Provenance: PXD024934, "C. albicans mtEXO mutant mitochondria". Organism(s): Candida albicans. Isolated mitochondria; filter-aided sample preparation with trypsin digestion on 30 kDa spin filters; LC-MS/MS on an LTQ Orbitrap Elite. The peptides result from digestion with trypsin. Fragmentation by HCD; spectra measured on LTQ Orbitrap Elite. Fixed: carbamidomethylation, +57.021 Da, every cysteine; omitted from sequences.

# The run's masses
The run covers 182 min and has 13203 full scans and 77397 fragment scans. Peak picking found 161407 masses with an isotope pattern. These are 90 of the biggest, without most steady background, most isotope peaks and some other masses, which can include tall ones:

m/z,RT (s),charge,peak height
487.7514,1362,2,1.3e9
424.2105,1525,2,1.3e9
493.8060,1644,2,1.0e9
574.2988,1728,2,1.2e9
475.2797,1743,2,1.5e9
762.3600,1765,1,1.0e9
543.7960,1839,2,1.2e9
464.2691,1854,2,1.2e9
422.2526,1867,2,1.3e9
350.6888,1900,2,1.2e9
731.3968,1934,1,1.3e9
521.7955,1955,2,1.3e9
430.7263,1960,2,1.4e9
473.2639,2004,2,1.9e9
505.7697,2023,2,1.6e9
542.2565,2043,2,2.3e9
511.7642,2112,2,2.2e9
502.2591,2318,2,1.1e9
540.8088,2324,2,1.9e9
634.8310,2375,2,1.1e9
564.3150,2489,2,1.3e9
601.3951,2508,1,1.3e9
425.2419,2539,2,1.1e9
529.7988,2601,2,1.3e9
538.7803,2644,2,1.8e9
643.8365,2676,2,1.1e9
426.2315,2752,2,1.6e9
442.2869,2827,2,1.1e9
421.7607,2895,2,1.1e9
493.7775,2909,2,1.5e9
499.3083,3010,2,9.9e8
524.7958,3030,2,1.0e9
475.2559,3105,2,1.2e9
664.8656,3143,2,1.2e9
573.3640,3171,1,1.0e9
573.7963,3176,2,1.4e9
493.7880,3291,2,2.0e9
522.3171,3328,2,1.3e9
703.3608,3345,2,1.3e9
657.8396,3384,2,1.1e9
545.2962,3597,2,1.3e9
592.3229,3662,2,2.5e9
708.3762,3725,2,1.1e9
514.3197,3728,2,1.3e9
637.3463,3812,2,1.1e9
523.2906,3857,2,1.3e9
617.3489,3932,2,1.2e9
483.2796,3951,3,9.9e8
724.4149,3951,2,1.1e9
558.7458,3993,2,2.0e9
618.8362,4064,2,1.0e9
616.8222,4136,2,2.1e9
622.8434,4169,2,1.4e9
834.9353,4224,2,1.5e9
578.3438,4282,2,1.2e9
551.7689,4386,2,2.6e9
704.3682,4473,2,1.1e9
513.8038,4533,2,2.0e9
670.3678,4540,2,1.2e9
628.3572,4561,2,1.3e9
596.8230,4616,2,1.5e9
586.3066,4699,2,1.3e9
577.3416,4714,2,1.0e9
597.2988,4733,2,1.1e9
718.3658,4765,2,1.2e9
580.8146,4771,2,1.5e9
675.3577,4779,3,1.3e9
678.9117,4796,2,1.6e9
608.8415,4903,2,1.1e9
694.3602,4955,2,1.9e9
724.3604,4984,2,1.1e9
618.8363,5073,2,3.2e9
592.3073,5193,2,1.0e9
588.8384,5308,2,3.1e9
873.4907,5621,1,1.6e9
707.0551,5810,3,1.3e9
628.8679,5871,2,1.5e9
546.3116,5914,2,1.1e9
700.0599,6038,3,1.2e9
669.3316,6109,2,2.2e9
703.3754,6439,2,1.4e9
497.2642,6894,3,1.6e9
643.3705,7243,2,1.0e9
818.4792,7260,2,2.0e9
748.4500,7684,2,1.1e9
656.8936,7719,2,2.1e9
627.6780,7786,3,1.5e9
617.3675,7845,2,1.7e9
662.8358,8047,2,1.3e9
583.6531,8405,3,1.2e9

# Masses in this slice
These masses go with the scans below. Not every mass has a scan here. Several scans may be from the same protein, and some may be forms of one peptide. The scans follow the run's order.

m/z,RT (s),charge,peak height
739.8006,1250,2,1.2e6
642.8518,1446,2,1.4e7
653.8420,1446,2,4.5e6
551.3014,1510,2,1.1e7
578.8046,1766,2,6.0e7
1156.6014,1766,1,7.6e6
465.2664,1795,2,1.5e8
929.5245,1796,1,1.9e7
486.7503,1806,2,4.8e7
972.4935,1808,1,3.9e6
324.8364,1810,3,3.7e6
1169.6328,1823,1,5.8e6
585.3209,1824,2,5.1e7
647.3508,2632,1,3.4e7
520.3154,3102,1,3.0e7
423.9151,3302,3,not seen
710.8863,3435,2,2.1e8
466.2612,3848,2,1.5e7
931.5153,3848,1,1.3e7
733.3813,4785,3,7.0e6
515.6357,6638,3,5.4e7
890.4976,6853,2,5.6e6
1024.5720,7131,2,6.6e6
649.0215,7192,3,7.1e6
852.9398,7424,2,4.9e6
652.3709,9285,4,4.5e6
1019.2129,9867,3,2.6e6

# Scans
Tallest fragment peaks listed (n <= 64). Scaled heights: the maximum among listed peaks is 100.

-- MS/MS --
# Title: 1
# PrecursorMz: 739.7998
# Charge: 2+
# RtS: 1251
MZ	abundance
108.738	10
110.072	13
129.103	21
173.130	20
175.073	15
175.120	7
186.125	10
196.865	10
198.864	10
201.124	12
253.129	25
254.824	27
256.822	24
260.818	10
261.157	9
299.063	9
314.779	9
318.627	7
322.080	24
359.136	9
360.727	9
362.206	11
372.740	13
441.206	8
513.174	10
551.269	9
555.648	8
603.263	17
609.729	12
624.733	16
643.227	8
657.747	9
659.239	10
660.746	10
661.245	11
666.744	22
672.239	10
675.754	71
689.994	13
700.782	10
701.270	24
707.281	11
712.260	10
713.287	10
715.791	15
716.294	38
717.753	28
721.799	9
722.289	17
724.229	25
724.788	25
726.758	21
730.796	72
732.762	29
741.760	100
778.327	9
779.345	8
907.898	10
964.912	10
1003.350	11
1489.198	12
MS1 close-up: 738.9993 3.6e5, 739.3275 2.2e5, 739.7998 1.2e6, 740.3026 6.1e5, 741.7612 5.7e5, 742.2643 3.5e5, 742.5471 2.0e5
Peak assignments: none
Sequences that fit: unknown

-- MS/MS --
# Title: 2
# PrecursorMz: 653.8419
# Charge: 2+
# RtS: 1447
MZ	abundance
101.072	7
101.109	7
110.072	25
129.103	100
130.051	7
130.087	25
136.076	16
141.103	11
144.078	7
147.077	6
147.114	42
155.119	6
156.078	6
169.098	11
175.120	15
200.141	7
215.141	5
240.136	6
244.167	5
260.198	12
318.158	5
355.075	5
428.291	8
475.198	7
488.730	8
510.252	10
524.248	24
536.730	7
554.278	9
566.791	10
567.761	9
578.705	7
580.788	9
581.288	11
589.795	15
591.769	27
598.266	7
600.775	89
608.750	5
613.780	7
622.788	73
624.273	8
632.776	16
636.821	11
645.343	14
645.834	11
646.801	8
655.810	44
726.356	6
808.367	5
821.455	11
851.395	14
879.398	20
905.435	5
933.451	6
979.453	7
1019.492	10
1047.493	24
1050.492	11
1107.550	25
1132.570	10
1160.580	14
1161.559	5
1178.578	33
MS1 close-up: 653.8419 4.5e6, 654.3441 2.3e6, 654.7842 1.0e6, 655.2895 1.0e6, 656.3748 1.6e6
Peak assignments:
y1 +K	147.114
y2 +I	260.198
y4 +PA	428.291
y13	1107.550
y13++	554.278
y14 +A	1178.578
y14++	589.795
b2 +KA	200.141
b10	808.367
b11 +A	879.398
b12++ +P	488.730
b13 +A	1047.493
b13++	524.248
b14 +I	1160.580
b14++	580.788
y1-H2O	129.103
y1-NH3	130.087
y14-NH3	1161.559
y14-NH3++	581.288
b3-NH3	240.136
a1	101.109
a13	1019.492
Sequences that fit:
1) KAGGGDSAAAAPAIK and a sodium ion in place of a proton (+21.982 Da), position not fixed by the fragments (90%)
Protein: Nucleoporin (CAALFM_C104200CA, A0A1D8PD79)

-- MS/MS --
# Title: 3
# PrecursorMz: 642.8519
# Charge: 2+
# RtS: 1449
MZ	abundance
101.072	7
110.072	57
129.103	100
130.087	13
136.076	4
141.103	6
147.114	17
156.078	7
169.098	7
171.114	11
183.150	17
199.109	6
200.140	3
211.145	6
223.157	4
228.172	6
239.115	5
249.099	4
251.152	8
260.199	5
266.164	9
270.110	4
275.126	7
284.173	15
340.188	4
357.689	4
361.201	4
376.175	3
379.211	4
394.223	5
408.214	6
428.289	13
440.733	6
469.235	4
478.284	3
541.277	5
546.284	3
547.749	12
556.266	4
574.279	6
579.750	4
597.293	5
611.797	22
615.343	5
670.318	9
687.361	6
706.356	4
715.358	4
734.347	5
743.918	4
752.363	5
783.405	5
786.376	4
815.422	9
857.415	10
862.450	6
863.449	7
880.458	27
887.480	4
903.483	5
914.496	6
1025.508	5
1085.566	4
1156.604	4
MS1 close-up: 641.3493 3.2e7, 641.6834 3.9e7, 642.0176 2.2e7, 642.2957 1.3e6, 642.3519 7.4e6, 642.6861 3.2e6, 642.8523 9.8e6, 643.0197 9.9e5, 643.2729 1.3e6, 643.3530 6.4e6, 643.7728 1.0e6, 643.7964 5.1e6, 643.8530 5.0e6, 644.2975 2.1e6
Compared with scan 2, this peptide measures about 21.98 Da lighter. Recurring here: that scan's b2, y1, y2 and y4. Shifted by that mass: scan 2's b10 to 786.376, b11 to 857.415, b13 to 1025.508, y13 to 1085.566, y14 to 1156.604.
Peak assignments:
y1 +K	147.114
y2 +I	260.199
y4 +PA	428.289
y10	914.496
y13 +GGG	1085.566
y14 +A	1156.604
b2 +KA	200.140
b10	786.376
b11 +A	857.415
b13 +PA	1025.508
y1-H2O	129.103
y1-NH3	130.087
Sequences that fit:
1) KAGGGDSAAAAPAIK (90%)
Protein: Nucleoporin (CAALFM_C104200CA, A0A1D8PD79)
Likely interfering peptide: TPTHHLQVKPIEEQHK, 3+, precursor 641.35. Ions: b2 199.109, y2 284.173, y4 541.277, b5 574.279, y5 670.318, b6 687.361, y6 783.405, b7 815.422, y7 880.458

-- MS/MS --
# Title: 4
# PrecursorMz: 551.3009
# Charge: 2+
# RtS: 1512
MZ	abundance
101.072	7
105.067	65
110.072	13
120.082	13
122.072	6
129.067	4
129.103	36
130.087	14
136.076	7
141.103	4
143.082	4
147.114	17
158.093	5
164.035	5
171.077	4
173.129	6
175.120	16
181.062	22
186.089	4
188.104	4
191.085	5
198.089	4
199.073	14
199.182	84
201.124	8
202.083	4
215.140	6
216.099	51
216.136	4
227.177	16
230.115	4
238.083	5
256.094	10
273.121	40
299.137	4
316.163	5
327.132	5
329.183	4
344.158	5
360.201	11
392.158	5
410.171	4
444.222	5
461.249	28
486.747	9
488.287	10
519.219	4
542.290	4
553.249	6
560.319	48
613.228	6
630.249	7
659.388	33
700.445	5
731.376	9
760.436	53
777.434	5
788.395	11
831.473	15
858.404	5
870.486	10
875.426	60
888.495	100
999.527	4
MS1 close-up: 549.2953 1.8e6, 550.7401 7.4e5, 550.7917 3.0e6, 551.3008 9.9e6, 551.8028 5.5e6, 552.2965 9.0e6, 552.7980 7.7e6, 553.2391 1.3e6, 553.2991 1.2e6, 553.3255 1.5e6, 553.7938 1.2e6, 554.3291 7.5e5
Peak assignments:
y1 +K	147.114
y4 +NQV	488.287
y7 +GAD	731.376
y8 +G	788.395
y9 +S	875.426
b2 +II	227.177
y1-H2O	129.103
y1-NH3	130.087
y9-NH3	858.404
a2	199.182
internal-GGA	186.089
internal-SGG	202.083
Q immonium	101.072
Sequences that fit:
1) IISGGADNQVK (99%)
Protein: RNA export factor (GLE2, A0A1D8PQE5)
Likely interfering peptide: SQGATVVTGGAR, 2+, precursor 552.30. Ions: y1 175.120, b2 216.099, b3 273.121, b4 344.158, y4 360.201, y5 461.249, y6 560.319, y7 659.388, y8 760.436, y9 831.473, y10 888.495

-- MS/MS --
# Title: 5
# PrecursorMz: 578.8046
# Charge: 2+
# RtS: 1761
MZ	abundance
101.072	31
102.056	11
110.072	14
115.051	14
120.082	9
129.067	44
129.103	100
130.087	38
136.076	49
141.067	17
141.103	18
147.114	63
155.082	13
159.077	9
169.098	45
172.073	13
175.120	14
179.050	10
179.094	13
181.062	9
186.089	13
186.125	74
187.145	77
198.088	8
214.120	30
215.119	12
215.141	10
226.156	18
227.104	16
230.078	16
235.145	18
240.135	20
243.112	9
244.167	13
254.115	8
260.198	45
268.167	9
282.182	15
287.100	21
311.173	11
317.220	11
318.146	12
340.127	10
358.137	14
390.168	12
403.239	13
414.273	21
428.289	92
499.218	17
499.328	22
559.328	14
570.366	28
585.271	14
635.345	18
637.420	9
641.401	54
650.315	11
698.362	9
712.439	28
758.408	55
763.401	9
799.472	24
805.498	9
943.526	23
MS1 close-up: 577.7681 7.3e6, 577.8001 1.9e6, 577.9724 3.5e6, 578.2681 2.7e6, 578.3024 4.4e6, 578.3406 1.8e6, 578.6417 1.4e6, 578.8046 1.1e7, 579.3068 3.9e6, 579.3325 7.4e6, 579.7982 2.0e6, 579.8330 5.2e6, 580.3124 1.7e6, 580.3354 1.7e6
Relative to scan 3, the neutral mass is about 128.09 Da lighter. Recurring here: that scan's y1, y2 and y4.
Peak assignments:
y1 +K	147.114
y2 +I	260.198
y4 +PA	428.289
y5 +A	499.328
y6 +A	570.366
y7 +A	641.401
y8 +A	712.439
y9 +S	799.472
b2 +AG	129.067
b3 +G	186.089
b4 +G	243.112
b5 +D	358.137
y1-H2O	129.103
y1-NH3	130.087
b5-H2O	340.127
a2	101.072
internal-GGG	172.073
internal-AAA	214.120
internal-GGD	230.078
internal-AAP	240.135
internal-PAI	282.182
internal-GGGD	287.100
internal-AAAP	311.173
Sequences that fit:
1) AGGGDSAAAAPAIK (99%)
Protein: Nucleoporin (CAALFM_C104200CA, A0A1D8PD79)

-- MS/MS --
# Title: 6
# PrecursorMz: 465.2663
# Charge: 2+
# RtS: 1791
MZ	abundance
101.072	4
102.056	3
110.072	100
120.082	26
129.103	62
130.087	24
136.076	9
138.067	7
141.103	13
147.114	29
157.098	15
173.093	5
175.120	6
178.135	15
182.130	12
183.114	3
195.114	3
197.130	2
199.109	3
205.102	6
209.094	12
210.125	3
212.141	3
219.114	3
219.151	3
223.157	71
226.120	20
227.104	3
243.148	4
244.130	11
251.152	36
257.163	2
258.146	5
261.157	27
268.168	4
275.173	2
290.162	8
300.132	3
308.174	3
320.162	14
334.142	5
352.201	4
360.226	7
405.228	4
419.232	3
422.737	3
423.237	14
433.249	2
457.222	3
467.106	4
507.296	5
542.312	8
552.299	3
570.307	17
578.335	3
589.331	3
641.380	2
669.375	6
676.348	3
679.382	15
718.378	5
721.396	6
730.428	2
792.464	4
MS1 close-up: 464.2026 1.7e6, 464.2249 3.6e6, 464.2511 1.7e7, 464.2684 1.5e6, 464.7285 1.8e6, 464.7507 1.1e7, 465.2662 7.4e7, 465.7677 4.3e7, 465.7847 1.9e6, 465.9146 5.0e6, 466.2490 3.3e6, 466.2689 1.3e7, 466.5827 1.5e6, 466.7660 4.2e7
Peak assignments:
y1 +K	147.114
y2 +N	261.157
y3 +V	360.226
y4 +F	507.296
y5 +A	578.335
y6 +T	679.382
y7 +I	792.464
b2 +HI	251.152
b3 +T	352.201
b4 +A	423.237
b5 +F	570.307
b6 +V	669.375
y1-H2O	129.103
y1-NH3	130.087
y2-H2O	243.148
y2-NH3	244.130
b4-H2O	405.228
b5-H2O	552.299
a2	223.157
a5	542.312
a6	641.380
internal-TA	173.093
internal-AF	219.114
internal-TAF	320.162
internal-TAFV	419.232
internal-ITAF	433.249
H immonium	110.072
F immonium	120.082
Sequences that fit:
1) HITAFVNK (99%)
Protein: Nucleoporin (CAALFM_C104200CA, A0A1D8PD79)

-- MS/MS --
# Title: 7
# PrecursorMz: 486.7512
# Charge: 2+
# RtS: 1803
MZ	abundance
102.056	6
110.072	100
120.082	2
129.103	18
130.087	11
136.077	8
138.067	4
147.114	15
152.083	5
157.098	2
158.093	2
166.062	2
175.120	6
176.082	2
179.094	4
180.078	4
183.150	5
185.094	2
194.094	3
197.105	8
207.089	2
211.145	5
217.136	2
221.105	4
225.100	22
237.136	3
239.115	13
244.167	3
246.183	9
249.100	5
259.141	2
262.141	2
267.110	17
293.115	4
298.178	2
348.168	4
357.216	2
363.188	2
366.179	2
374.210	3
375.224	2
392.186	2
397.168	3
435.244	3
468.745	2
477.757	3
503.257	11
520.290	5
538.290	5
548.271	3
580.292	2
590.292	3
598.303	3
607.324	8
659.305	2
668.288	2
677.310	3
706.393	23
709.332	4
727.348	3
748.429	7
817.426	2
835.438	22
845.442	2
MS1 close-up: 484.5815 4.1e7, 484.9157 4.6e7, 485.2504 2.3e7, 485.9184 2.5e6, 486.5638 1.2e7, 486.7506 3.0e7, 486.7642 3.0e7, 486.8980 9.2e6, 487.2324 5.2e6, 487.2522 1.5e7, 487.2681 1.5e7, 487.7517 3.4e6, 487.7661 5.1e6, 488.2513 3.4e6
Peak assignments:
y1 +R	175.120
y4 +PFT	520.290
y5 +S	607.324
y6 +V	706.393
y7 +E	835.438
b2 +HE	267.110
b3 +V	366.179
y1-NH3	158.093
y2-NH3	259.141
y5-NH3	590.292
y7-H2O	817.426
b2-H2O	249.100
b3-H2O	348.168
a2	239.115
internal-SP-CO	157.098
internal-SP	185.094
E immonium	102.056
H immonium	110.072
F immonium	120.082
Sequences that fit:
1) HEVSPFTR (99%)
Protein: Nucleoporin (CAALFM_C104200CA, A0A1D8PD79)
Likely interfering peptide: VHCVDGIEANTDK, 3+, precursor 486.56. Ions: y1 147.114, b2 237.136, y2 262.141, y3 363.188, b3 397.168, y5 548.271, b6 668.288, y6 677.310

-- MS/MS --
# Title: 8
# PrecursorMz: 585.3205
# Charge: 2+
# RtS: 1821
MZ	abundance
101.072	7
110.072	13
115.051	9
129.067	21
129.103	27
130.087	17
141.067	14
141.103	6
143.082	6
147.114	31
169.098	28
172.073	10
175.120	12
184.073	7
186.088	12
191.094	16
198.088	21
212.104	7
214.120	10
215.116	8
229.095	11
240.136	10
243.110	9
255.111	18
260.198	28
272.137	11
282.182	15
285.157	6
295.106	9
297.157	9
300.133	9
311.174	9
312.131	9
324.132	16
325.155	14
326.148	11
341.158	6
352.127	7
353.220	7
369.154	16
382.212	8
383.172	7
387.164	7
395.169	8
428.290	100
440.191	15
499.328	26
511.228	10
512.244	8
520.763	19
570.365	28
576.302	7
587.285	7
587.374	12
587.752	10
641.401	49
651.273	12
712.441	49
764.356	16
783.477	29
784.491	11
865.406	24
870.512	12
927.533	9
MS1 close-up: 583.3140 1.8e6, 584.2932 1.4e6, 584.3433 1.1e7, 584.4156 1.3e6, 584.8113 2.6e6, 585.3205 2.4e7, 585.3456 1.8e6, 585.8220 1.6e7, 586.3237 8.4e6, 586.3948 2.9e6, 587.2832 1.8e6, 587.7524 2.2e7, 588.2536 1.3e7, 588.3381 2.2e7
Peak assignments:
y1 +K	147.114
y2 +I	260.198
y4 +PA	428.290
y5 +A	499.328
y6 +A	570.365
y7 +A	641.401
y8 +A	712.441
y9 +A	783.477
y10 +S	870.512
y11 +G	927.533
b2 +AG	129.067
b3 +G	186.088
b4 +G	243.110
b5 +G	300.133
b6 +S	387.164
y1-H2O	129.103
y1-NH3	130.087
b6-H2O	369.154
b7-H2O	440.191
b8-H2O	511.228
a2	101.072
a4	215.116
a5	272.137
internal-GG	115.051
internal-AP-CO	141.103
internal-AA	143.082
internal-AP	169.098
internal-GGG	172.073
internal-AAA	214.120
internal-GGGG	229.095
internal-AAP	240.136
internal-PAI	282.182
internal-AAAA	285.157
internal-AAAP	311.174
internal-APAI	353.220
Sequences that fit:
1) AGGGGSAAAAAPAIK (99%)
Protein: a variant or close relative of Nucleoporin (CAALFM_C104200CA, A0A1D8PD79)

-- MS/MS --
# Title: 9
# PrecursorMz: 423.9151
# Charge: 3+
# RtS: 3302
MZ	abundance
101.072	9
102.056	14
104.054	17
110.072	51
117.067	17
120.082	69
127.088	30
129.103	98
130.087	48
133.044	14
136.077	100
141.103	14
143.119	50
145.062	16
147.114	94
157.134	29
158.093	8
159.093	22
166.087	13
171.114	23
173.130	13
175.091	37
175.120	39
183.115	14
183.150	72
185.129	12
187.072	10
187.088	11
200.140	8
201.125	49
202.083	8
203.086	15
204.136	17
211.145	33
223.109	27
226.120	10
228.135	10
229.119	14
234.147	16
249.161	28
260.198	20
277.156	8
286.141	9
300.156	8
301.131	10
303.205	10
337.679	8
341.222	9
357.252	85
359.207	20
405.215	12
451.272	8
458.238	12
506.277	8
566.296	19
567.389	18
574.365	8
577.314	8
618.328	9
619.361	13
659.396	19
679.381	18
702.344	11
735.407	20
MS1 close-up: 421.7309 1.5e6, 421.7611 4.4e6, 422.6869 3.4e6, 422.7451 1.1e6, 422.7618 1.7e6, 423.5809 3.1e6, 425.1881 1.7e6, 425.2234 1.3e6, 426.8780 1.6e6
Peak assignments:
y1 +K	147.114
y2 +I	260.198
y3 +P	357.252
y5 +PI	567.389
b2 +GS	145.062
b7	702.344
y1-H2O	129.103
y1-NH3	130.087
a2	117.067
Sequences that fit:
1) GSSNDKIPIPIK isolated at M+1 (85%)
Protein: Cic1p (CIC1, A0A1D8PPJ1)

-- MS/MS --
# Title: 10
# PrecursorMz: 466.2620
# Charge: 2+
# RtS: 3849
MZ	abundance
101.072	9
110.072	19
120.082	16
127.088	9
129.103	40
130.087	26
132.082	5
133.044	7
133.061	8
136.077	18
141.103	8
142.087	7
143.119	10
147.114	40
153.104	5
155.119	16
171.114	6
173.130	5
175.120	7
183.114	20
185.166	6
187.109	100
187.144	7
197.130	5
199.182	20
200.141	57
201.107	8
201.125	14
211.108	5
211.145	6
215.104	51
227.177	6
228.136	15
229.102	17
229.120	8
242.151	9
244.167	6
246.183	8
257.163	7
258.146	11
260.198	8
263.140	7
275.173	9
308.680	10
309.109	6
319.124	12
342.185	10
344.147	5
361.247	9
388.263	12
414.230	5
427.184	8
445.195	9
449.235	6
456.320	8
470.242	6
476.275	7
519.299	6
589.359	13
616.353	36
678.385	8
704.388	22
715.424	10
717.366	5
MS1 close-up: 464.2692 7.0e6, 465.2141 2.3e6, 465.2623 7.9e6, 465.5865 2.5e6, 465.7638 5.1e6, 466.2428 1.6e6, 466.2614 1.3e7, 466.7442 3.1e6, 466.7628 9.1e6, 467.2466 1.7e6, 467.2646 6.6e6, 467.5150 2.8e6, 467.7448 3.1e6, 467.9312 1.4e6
Peak assignments:
y1 +K	147.114
y2 +I	260.198
y3 +T	361.247
y4 +D	476.275
y5 +L	589.359
y6 +D	704.388
b2 +NL	228.136
y1-H2O	129.103
y1-NH3	130.087
b2-NH3	211.108
a2	200.141
internal-DLD	344.147
internal-DLDT	445.195
Sequences that fit:
1) NLDLDTIK (99%)
Protein: Cic1p (CIC1, A0A1D8PPJ1)

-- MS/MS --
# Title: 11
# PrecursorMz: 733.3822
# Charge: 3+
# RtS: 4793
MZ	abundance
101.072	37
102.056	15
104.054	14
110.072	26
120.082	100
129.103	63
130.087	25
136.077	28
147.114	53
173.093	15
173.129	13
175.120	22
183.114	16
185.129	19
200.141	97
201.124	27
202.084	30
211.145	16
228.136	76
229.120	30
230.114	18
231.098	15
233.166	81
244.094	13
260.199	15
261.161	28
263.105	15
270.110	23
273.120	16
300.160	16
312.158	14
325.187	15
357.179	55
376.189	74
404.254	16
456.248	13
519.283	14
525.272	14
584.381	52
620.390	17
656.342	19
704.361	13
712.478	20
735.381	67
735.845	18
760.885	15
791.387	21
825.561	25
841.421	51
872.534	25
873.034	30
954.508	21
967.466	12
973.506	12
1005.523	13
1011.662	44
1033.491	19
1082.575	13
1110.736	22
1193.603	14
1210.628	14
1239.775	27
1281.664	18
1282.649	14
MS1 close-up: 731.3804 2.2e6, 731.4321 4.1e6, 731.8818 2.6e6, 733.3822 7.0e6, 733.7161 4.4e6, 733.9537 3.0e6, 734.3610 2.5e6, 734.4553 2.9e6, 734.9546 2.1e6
Peak assignments:
y1 +K	147.114
y4 +SAV	404.254
y5 +D	519.283
y6 +H	656.342
y8 +GQ	841.421
y9 +I	954.508
y10 +Q	1082.575
y11 +Q	1210.628
y12 +A	1281.664
b2 +IF	261.161
b3 +D	376.189
y1-H2O	129.103
y1-NH3	130.087
y11-NH3	1193.603
y14-NH3++	760.885
a2	233.166
internal-DLA	300.160
Q immonium	101.072
H immonium	110.072
F immonium	120.082
Sequences that fit:
1) IFDLATQQAQQIGQHDSAVK (99%)
Protein: RNA export factor (GLE2, A0A1D8PQE5)

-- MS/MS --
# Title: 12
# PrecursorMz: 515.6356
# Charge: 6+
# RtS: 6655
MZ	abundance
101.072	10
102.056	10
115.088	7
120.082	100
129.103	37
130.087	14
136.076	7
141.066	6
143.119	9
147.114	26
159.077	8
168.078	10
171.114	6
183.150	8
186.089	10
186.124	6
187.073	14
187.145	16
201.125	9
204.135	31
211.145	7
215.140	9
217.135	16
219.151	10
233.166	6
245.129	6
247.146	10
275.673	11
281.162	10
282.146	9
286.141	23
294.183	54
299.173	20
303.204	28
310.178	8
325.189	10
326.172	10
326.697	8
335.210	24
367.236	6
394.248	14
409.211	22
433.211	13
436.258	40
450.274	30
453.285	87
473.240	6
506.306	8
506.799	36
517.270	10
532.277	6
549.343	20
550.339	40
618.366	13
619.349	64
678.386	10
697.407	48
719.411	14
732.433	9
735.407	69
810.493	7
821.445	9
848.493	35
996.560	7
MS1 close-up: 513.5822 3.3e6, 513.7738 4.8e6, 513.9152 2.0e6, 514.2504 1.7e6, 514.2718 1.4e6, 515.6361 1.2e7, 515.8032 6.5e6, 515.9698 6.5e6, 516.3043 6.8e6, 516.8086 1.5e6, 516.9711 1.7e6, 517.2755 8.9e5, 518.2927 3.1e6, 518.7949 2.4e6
Peak assignments: none
Sequences that fit: unassigned

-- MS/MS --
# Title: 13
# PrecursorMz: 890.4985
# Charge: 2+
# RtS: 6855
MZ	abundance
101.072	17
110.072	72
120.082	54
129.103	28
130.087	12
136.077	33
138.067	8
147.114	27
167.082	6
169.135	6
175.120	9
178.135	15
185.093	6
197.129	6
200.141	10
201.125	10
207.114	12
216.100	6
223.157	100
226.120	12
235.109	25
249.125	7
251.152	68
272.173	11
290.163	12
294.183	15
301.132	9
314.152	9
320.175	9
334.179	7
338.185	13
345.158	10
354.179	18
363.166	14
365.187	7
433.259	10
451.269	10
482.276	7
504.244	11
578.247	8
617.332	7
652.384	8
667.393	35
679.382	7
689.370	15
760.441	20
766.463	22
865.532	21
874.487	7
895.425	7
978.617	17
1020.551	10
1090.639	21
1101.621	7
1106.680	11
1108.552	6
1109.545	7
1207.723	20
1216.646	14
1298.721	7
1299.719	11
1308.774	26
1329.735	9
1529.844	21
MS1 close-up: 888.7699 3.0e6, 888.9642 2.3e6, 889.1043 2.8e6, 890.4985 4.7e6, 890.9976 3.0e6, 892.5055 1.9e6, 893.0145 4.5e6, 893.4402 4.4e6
Peak assignments:
y1 +K	147.114
y2 +F	294.183
y6	760.441
y7 +N	874.487
y9 +LN	1101.621
y10 +D	1216.646
y11 +I	1329.735
y13 +SI	1529.844
b2 +HI	251.152
b3 +S	338.185
b4 +I	451.269
b6 +ID	679.382
b9 +LNN	1020.551
y1-H2O	129.103
y1-NH3	130.087
b3-H2O	320.175
b4-H2O	433.259
a2	223.157
internal-IS	201.125
internal-PQ	226.120
internal-PQQ	354.179
Q immonium	101.072
H immonium	110.072
F immonium	120.082
Sequences that fit:
1) HISIIDLNNPQQIFK (99%)
Protein: RNA export factor (GLE2, A0A1D8PQE5)

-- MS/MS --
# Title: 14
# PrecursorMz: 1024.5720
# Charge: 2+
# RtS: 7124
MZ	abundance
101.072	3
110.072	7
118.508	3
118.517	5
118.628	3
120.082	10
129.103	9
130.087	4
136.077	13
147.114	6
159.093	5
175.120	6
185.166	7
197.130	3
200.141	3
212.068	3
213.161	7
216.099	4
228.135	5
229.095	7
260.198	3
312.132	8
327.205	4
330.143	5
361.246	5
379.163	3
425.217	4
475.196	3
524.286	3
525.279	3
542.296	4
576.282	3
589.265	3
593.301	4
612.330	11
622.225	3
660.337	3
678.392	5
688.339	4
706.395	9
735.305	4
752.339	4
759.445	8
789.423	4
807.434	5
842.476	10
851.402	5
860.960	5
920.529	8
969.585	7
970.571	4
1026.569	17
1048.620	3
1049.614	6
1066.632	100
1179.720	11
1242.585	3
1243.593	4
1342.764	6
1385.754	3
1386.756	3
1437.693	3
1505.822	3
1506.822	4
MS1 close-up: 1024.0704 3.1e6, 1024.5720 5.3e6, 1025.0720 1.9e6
Peak assignments:
y1 +K	147.114
y2 +I	260.198
y3 +T	361.246
y7	759.445
y9 +PI	969.585
y10 +P	1066.632
y11 +L	1179.720
y12 +Y	1342.764
y15++ +NTY	860.960
b2 +VL	213.161
b3 +N	327.205
b5 +NT	542.296
y1-H2O	129.103
y1-NH3	130.087
y10-H2O	1048.620
y10-NH3	1049.614
b5-H2O	524.286
b6-NH3	688.339
b7-NH3	851.402
a2	185.166
internal-LN-CO	200.141
internal-NT	216.099
internal-LN	228.135
internal-NN	229.095
internal-NNT-H2O	312.132
internal-NNT	330.143
internal-NTY	379.163
Y immonium	136.077
Sequences that fit:
1) VLNNTYYLPPIGNNITIK isolated at M+1 (99%)
Protein: Cic1p (CIC1, A0A1D8PPJ1)

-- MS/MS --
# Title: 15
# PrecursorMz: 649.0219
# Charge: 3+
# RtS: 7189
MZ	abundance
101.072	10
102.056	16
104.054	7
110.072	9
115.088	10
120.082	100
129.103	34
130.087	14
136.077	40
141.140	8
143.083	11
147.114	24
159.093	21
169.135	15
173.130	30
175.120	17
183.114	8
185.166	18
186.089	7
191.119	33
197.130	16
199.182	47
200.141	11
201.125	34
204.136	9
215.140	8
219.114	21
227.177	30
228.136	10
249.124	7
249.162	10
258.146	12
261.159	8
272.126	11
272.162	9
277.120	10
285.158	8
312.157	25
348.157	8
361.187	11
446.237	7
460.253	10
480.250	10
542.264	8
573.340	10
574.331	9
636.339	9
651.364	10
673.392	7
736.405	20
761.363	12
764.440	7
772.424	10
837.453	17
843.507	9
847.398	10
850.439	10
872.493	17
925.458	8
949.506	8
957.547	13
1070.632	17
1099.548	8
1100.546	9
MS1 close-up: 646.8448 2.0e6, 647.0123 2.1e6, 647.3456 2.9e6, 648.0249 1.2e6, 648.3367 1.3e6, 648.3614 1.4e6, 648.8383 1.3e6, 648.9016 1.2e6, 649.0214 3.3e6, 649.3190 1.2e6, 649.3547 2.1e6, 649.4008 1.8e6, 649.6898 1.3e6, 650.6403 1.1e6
Peak assignments:
y1 +K	147.114
y3++ +VV	173.130
y5 +ND	574.331
y8 +ANI	872.493
b7	847.398
b15++	850.439
y1-H2O	129.103
y1-NH3	130.087
F immonium	120.082
Sequences that fit:
1) LKFDNNDLIANINDVVK (80%)
Protein: Cic1p (CIC1, A0A1D8PPJ1), if the peptide is right

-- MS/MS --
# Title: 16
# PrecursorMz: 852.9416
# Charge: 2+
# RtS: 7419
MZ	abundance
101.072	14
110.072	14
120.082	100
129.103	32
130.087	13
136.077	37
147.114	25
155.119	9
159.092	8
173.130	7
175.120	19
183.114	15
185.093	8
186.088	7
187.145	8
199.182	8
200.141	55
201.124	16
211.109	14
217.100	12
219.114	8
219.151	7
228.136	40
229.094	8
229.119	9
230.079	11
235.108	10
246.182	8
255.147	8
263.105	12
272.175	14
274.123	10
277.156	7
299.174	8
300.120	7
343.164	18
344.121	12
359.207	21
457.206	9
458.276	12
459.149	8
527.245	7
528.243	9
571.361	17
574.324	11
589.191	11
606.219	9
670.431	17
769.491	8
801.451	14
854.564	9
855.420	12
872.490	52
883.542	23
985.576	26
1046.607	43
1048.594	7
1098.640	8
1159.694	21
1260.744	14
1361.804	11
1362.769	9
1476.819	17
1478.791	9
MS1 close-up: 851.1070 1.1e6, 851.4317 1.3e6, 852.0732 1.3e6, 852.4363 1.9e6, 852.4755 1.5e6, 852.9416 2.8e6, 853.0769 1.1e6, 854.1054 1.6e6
Peak assignments:
y1 +K	147.114
y2 +V	246.182
y5 +NDV	574.324
y7 +NI	801.451
y8 +A	872.490
y9 +I	985.576
b2 +FD	263.105
b5 +NND	606.219
y1-H2O	129.103
y1-NH3	130.087
b5-NH3	589.191
a2	235.108
internal-IAN	299.174
internal-NDL	343.164
internal-DNN	344.121
internal-NNDL	457.206
internal-DNND	459.149
F immonium	120.082
Sequences that fit:
1) FDNNDLIANINDVVK isolated at M+1 (99%)
Protein: Cic1p (CIC1, A0A1D8PPJ1)

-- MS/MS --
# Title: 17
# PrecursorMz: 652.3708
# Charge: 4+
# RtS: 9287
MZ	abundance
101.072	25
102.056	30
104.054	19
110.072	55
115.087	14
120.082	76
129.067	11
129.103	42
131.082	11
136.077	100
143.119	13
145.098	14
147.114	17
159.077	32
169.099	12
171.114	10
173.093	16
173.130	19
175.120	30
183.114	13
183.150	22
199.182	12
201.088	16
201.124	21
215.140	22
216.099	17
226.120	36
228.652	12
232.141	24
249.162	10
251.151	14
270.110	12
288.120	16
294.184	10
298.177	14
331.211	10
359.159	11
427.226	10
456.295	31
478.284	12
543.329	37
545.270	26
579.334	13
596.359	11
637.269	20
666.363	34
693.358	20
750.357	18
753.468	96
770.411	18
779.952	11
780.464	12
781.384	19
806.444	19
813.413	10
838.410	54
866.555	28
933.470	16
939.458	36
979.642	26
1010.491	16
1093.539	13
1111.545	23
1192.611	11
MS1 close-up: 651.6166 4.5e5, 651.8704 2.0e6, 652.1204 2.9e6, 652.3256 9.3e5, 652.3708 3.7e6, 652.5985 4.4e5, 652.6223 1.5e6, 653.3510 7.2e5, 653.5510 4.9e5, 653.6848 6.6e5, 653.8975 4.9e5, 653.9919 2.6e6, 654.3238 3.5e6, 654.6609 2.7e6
Peak assignments: none
Sequences that fit: unknown

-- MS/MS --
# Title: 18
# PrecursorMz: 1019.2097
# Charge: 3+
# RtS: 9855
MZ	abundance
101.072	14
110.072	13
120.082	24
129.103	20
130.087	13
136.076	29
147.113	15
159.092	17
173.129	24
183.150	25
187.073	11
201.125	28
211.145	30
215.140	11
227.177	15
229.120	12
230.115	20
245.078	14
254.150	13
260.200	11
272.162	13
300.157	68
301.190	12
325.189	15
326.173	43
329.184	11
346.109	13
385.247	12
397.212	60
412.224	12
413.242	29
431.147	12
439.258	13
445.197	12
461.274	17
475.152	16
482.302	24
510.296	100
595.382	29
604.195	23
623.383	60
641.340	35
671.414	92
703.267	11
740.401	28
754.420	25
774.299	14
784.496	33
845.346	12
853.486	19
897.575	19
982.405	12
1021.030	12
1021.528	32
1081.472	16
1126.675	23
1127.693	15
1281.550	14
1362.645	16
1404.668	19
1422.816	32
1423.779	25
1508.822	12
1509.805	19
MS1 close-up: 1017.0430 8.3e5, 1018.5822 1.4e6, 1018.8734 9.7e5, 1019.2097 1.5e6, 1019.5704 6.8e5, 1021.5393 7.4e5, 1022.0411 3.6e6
Peak assignments:
y1 +K	147.113
y2 +I	260.200
y4 +NS	461.274
y6 +PL	671.414
y7 +I	784.496
y8 +I	897.575
y10 +TQ	1126.675
b2 +SI	201.125
b4 +DE	445.197
y1-H2O	129.103
y1-NH3	130.087
a2	173.129
Q immonium	101.072
Sequences that fit:
1) SIDELNELENNQSLSQITQIIPLNSIK isolated at M+2 (45%)
2) SIDELN[+0.9840]ELENNQSLSQITQIIPLNSIK isolated at M+1 (10%)
3) SIDELNELEN[+0.9840]NQSLSQITQIIPLNSIK isolated at M+1 (10%)
4) SIDELNELENN[+0.9840]QSLSQITQIIPLNSIK isolated at M+1 (10%)
Protein: Cic1p (CIC1, A0A1D8PPJ1)

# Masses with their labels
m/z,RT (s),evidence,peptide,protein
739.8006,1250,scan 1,unassigned,-
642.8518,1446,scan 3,KAGGGDSAAAAPAIK,Nucleoporin (A0A1D8PD79)
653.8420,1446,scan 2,KAGGGDSAAAAPAIK with a sodium ion in place of a proton (+21.982 Da) (unlocalised),Nucleoporin (A0A1D8PD79)
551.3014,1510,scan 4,IISGGADNQVK,GLE2
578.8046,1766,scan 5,AGGGDSAAAAPAIK,Nucleoporin (A0A1D8PD79)
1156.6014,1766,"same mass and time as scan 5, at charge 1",AGGGDSAAAAPAIK,Nucleoporin (A0A1D8PD79)
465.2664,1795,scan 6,HITAFVNK,Nucleoporin (A0A1D8PD79)
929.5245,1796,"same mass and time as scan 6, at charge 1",HITAFVNK,Nucleoporin (A0A1D8PD79)
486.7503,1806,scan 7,HEVSPFTR,Nucleoporin (A0A1D8PD79)
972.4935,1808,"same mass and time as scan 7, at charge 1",HEVSPFTR,Nucleoporin (A0A1D8PD79)
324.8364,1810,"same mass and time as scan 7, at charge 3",HEVSPFTR,Nucleoporin (A0A1D8PD79)
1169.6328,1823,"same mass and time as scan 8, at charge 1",AGGGGSAAAAAPAIK,a variant or close relative of Nucleoporin (A0A1D8PD79)
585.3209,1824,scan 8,AGGGGSAAAAAPAIK,a variant or close relative of Nucleoporin (A0A1D8PD79)
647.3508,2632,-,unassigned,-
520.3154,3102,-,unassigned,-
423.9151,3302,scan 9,GSSNDKIPIPIK isolated at M+1,CIC1
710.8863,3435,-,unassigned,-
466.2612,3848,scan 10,NLDLDTIK,CIC1
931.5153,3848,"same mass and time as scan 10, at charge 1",NLDLDTIK,CIC1
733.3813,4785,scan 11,IFDLATQQAQQIGQHDSAVK,GLE2
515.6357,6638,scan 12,unassigned,-
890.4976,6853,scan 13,HISIIDLNNPQQIFK,GLE2
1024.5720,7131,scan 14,VLNNTYYLPPIGNNITIK isolated at M+1,CIC1
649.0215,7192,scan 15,LKFDNNDLIANINDVVK (uncertain),"CIC1, if the peptide is right"
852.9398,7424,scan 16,FDNNDLIANINDVVK isolated at M+1,CIC1
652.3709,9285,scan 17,unassigned,-
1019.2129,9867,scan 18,SIDELNELENNQSLSQITQIIPLNSIK isolated at M+2 (uncertain),CIC1

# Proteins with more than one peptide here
- Scans 2, 3, 5, 6, 7 and 8: 5 peptides of Nucleoporin (CAALFM_C104200CA, A0A1D8PD79) or of its close relatives.
- Scans 4, 11 and 13: 3 peptides of RNA export factor (GLE2, A0A1D8PQE5). These scans cover residues 96-126 and 188-202 of its 383 residues.
- Scans 9, 10, 14, 16 and 18: 5 peptides of Cic1p (CIC1, A0A1D8PPJ1). These scans cover residues 193-219, 260-271, 298-315 and 321-343 of its 365 residues. Scan 15 may belong here too.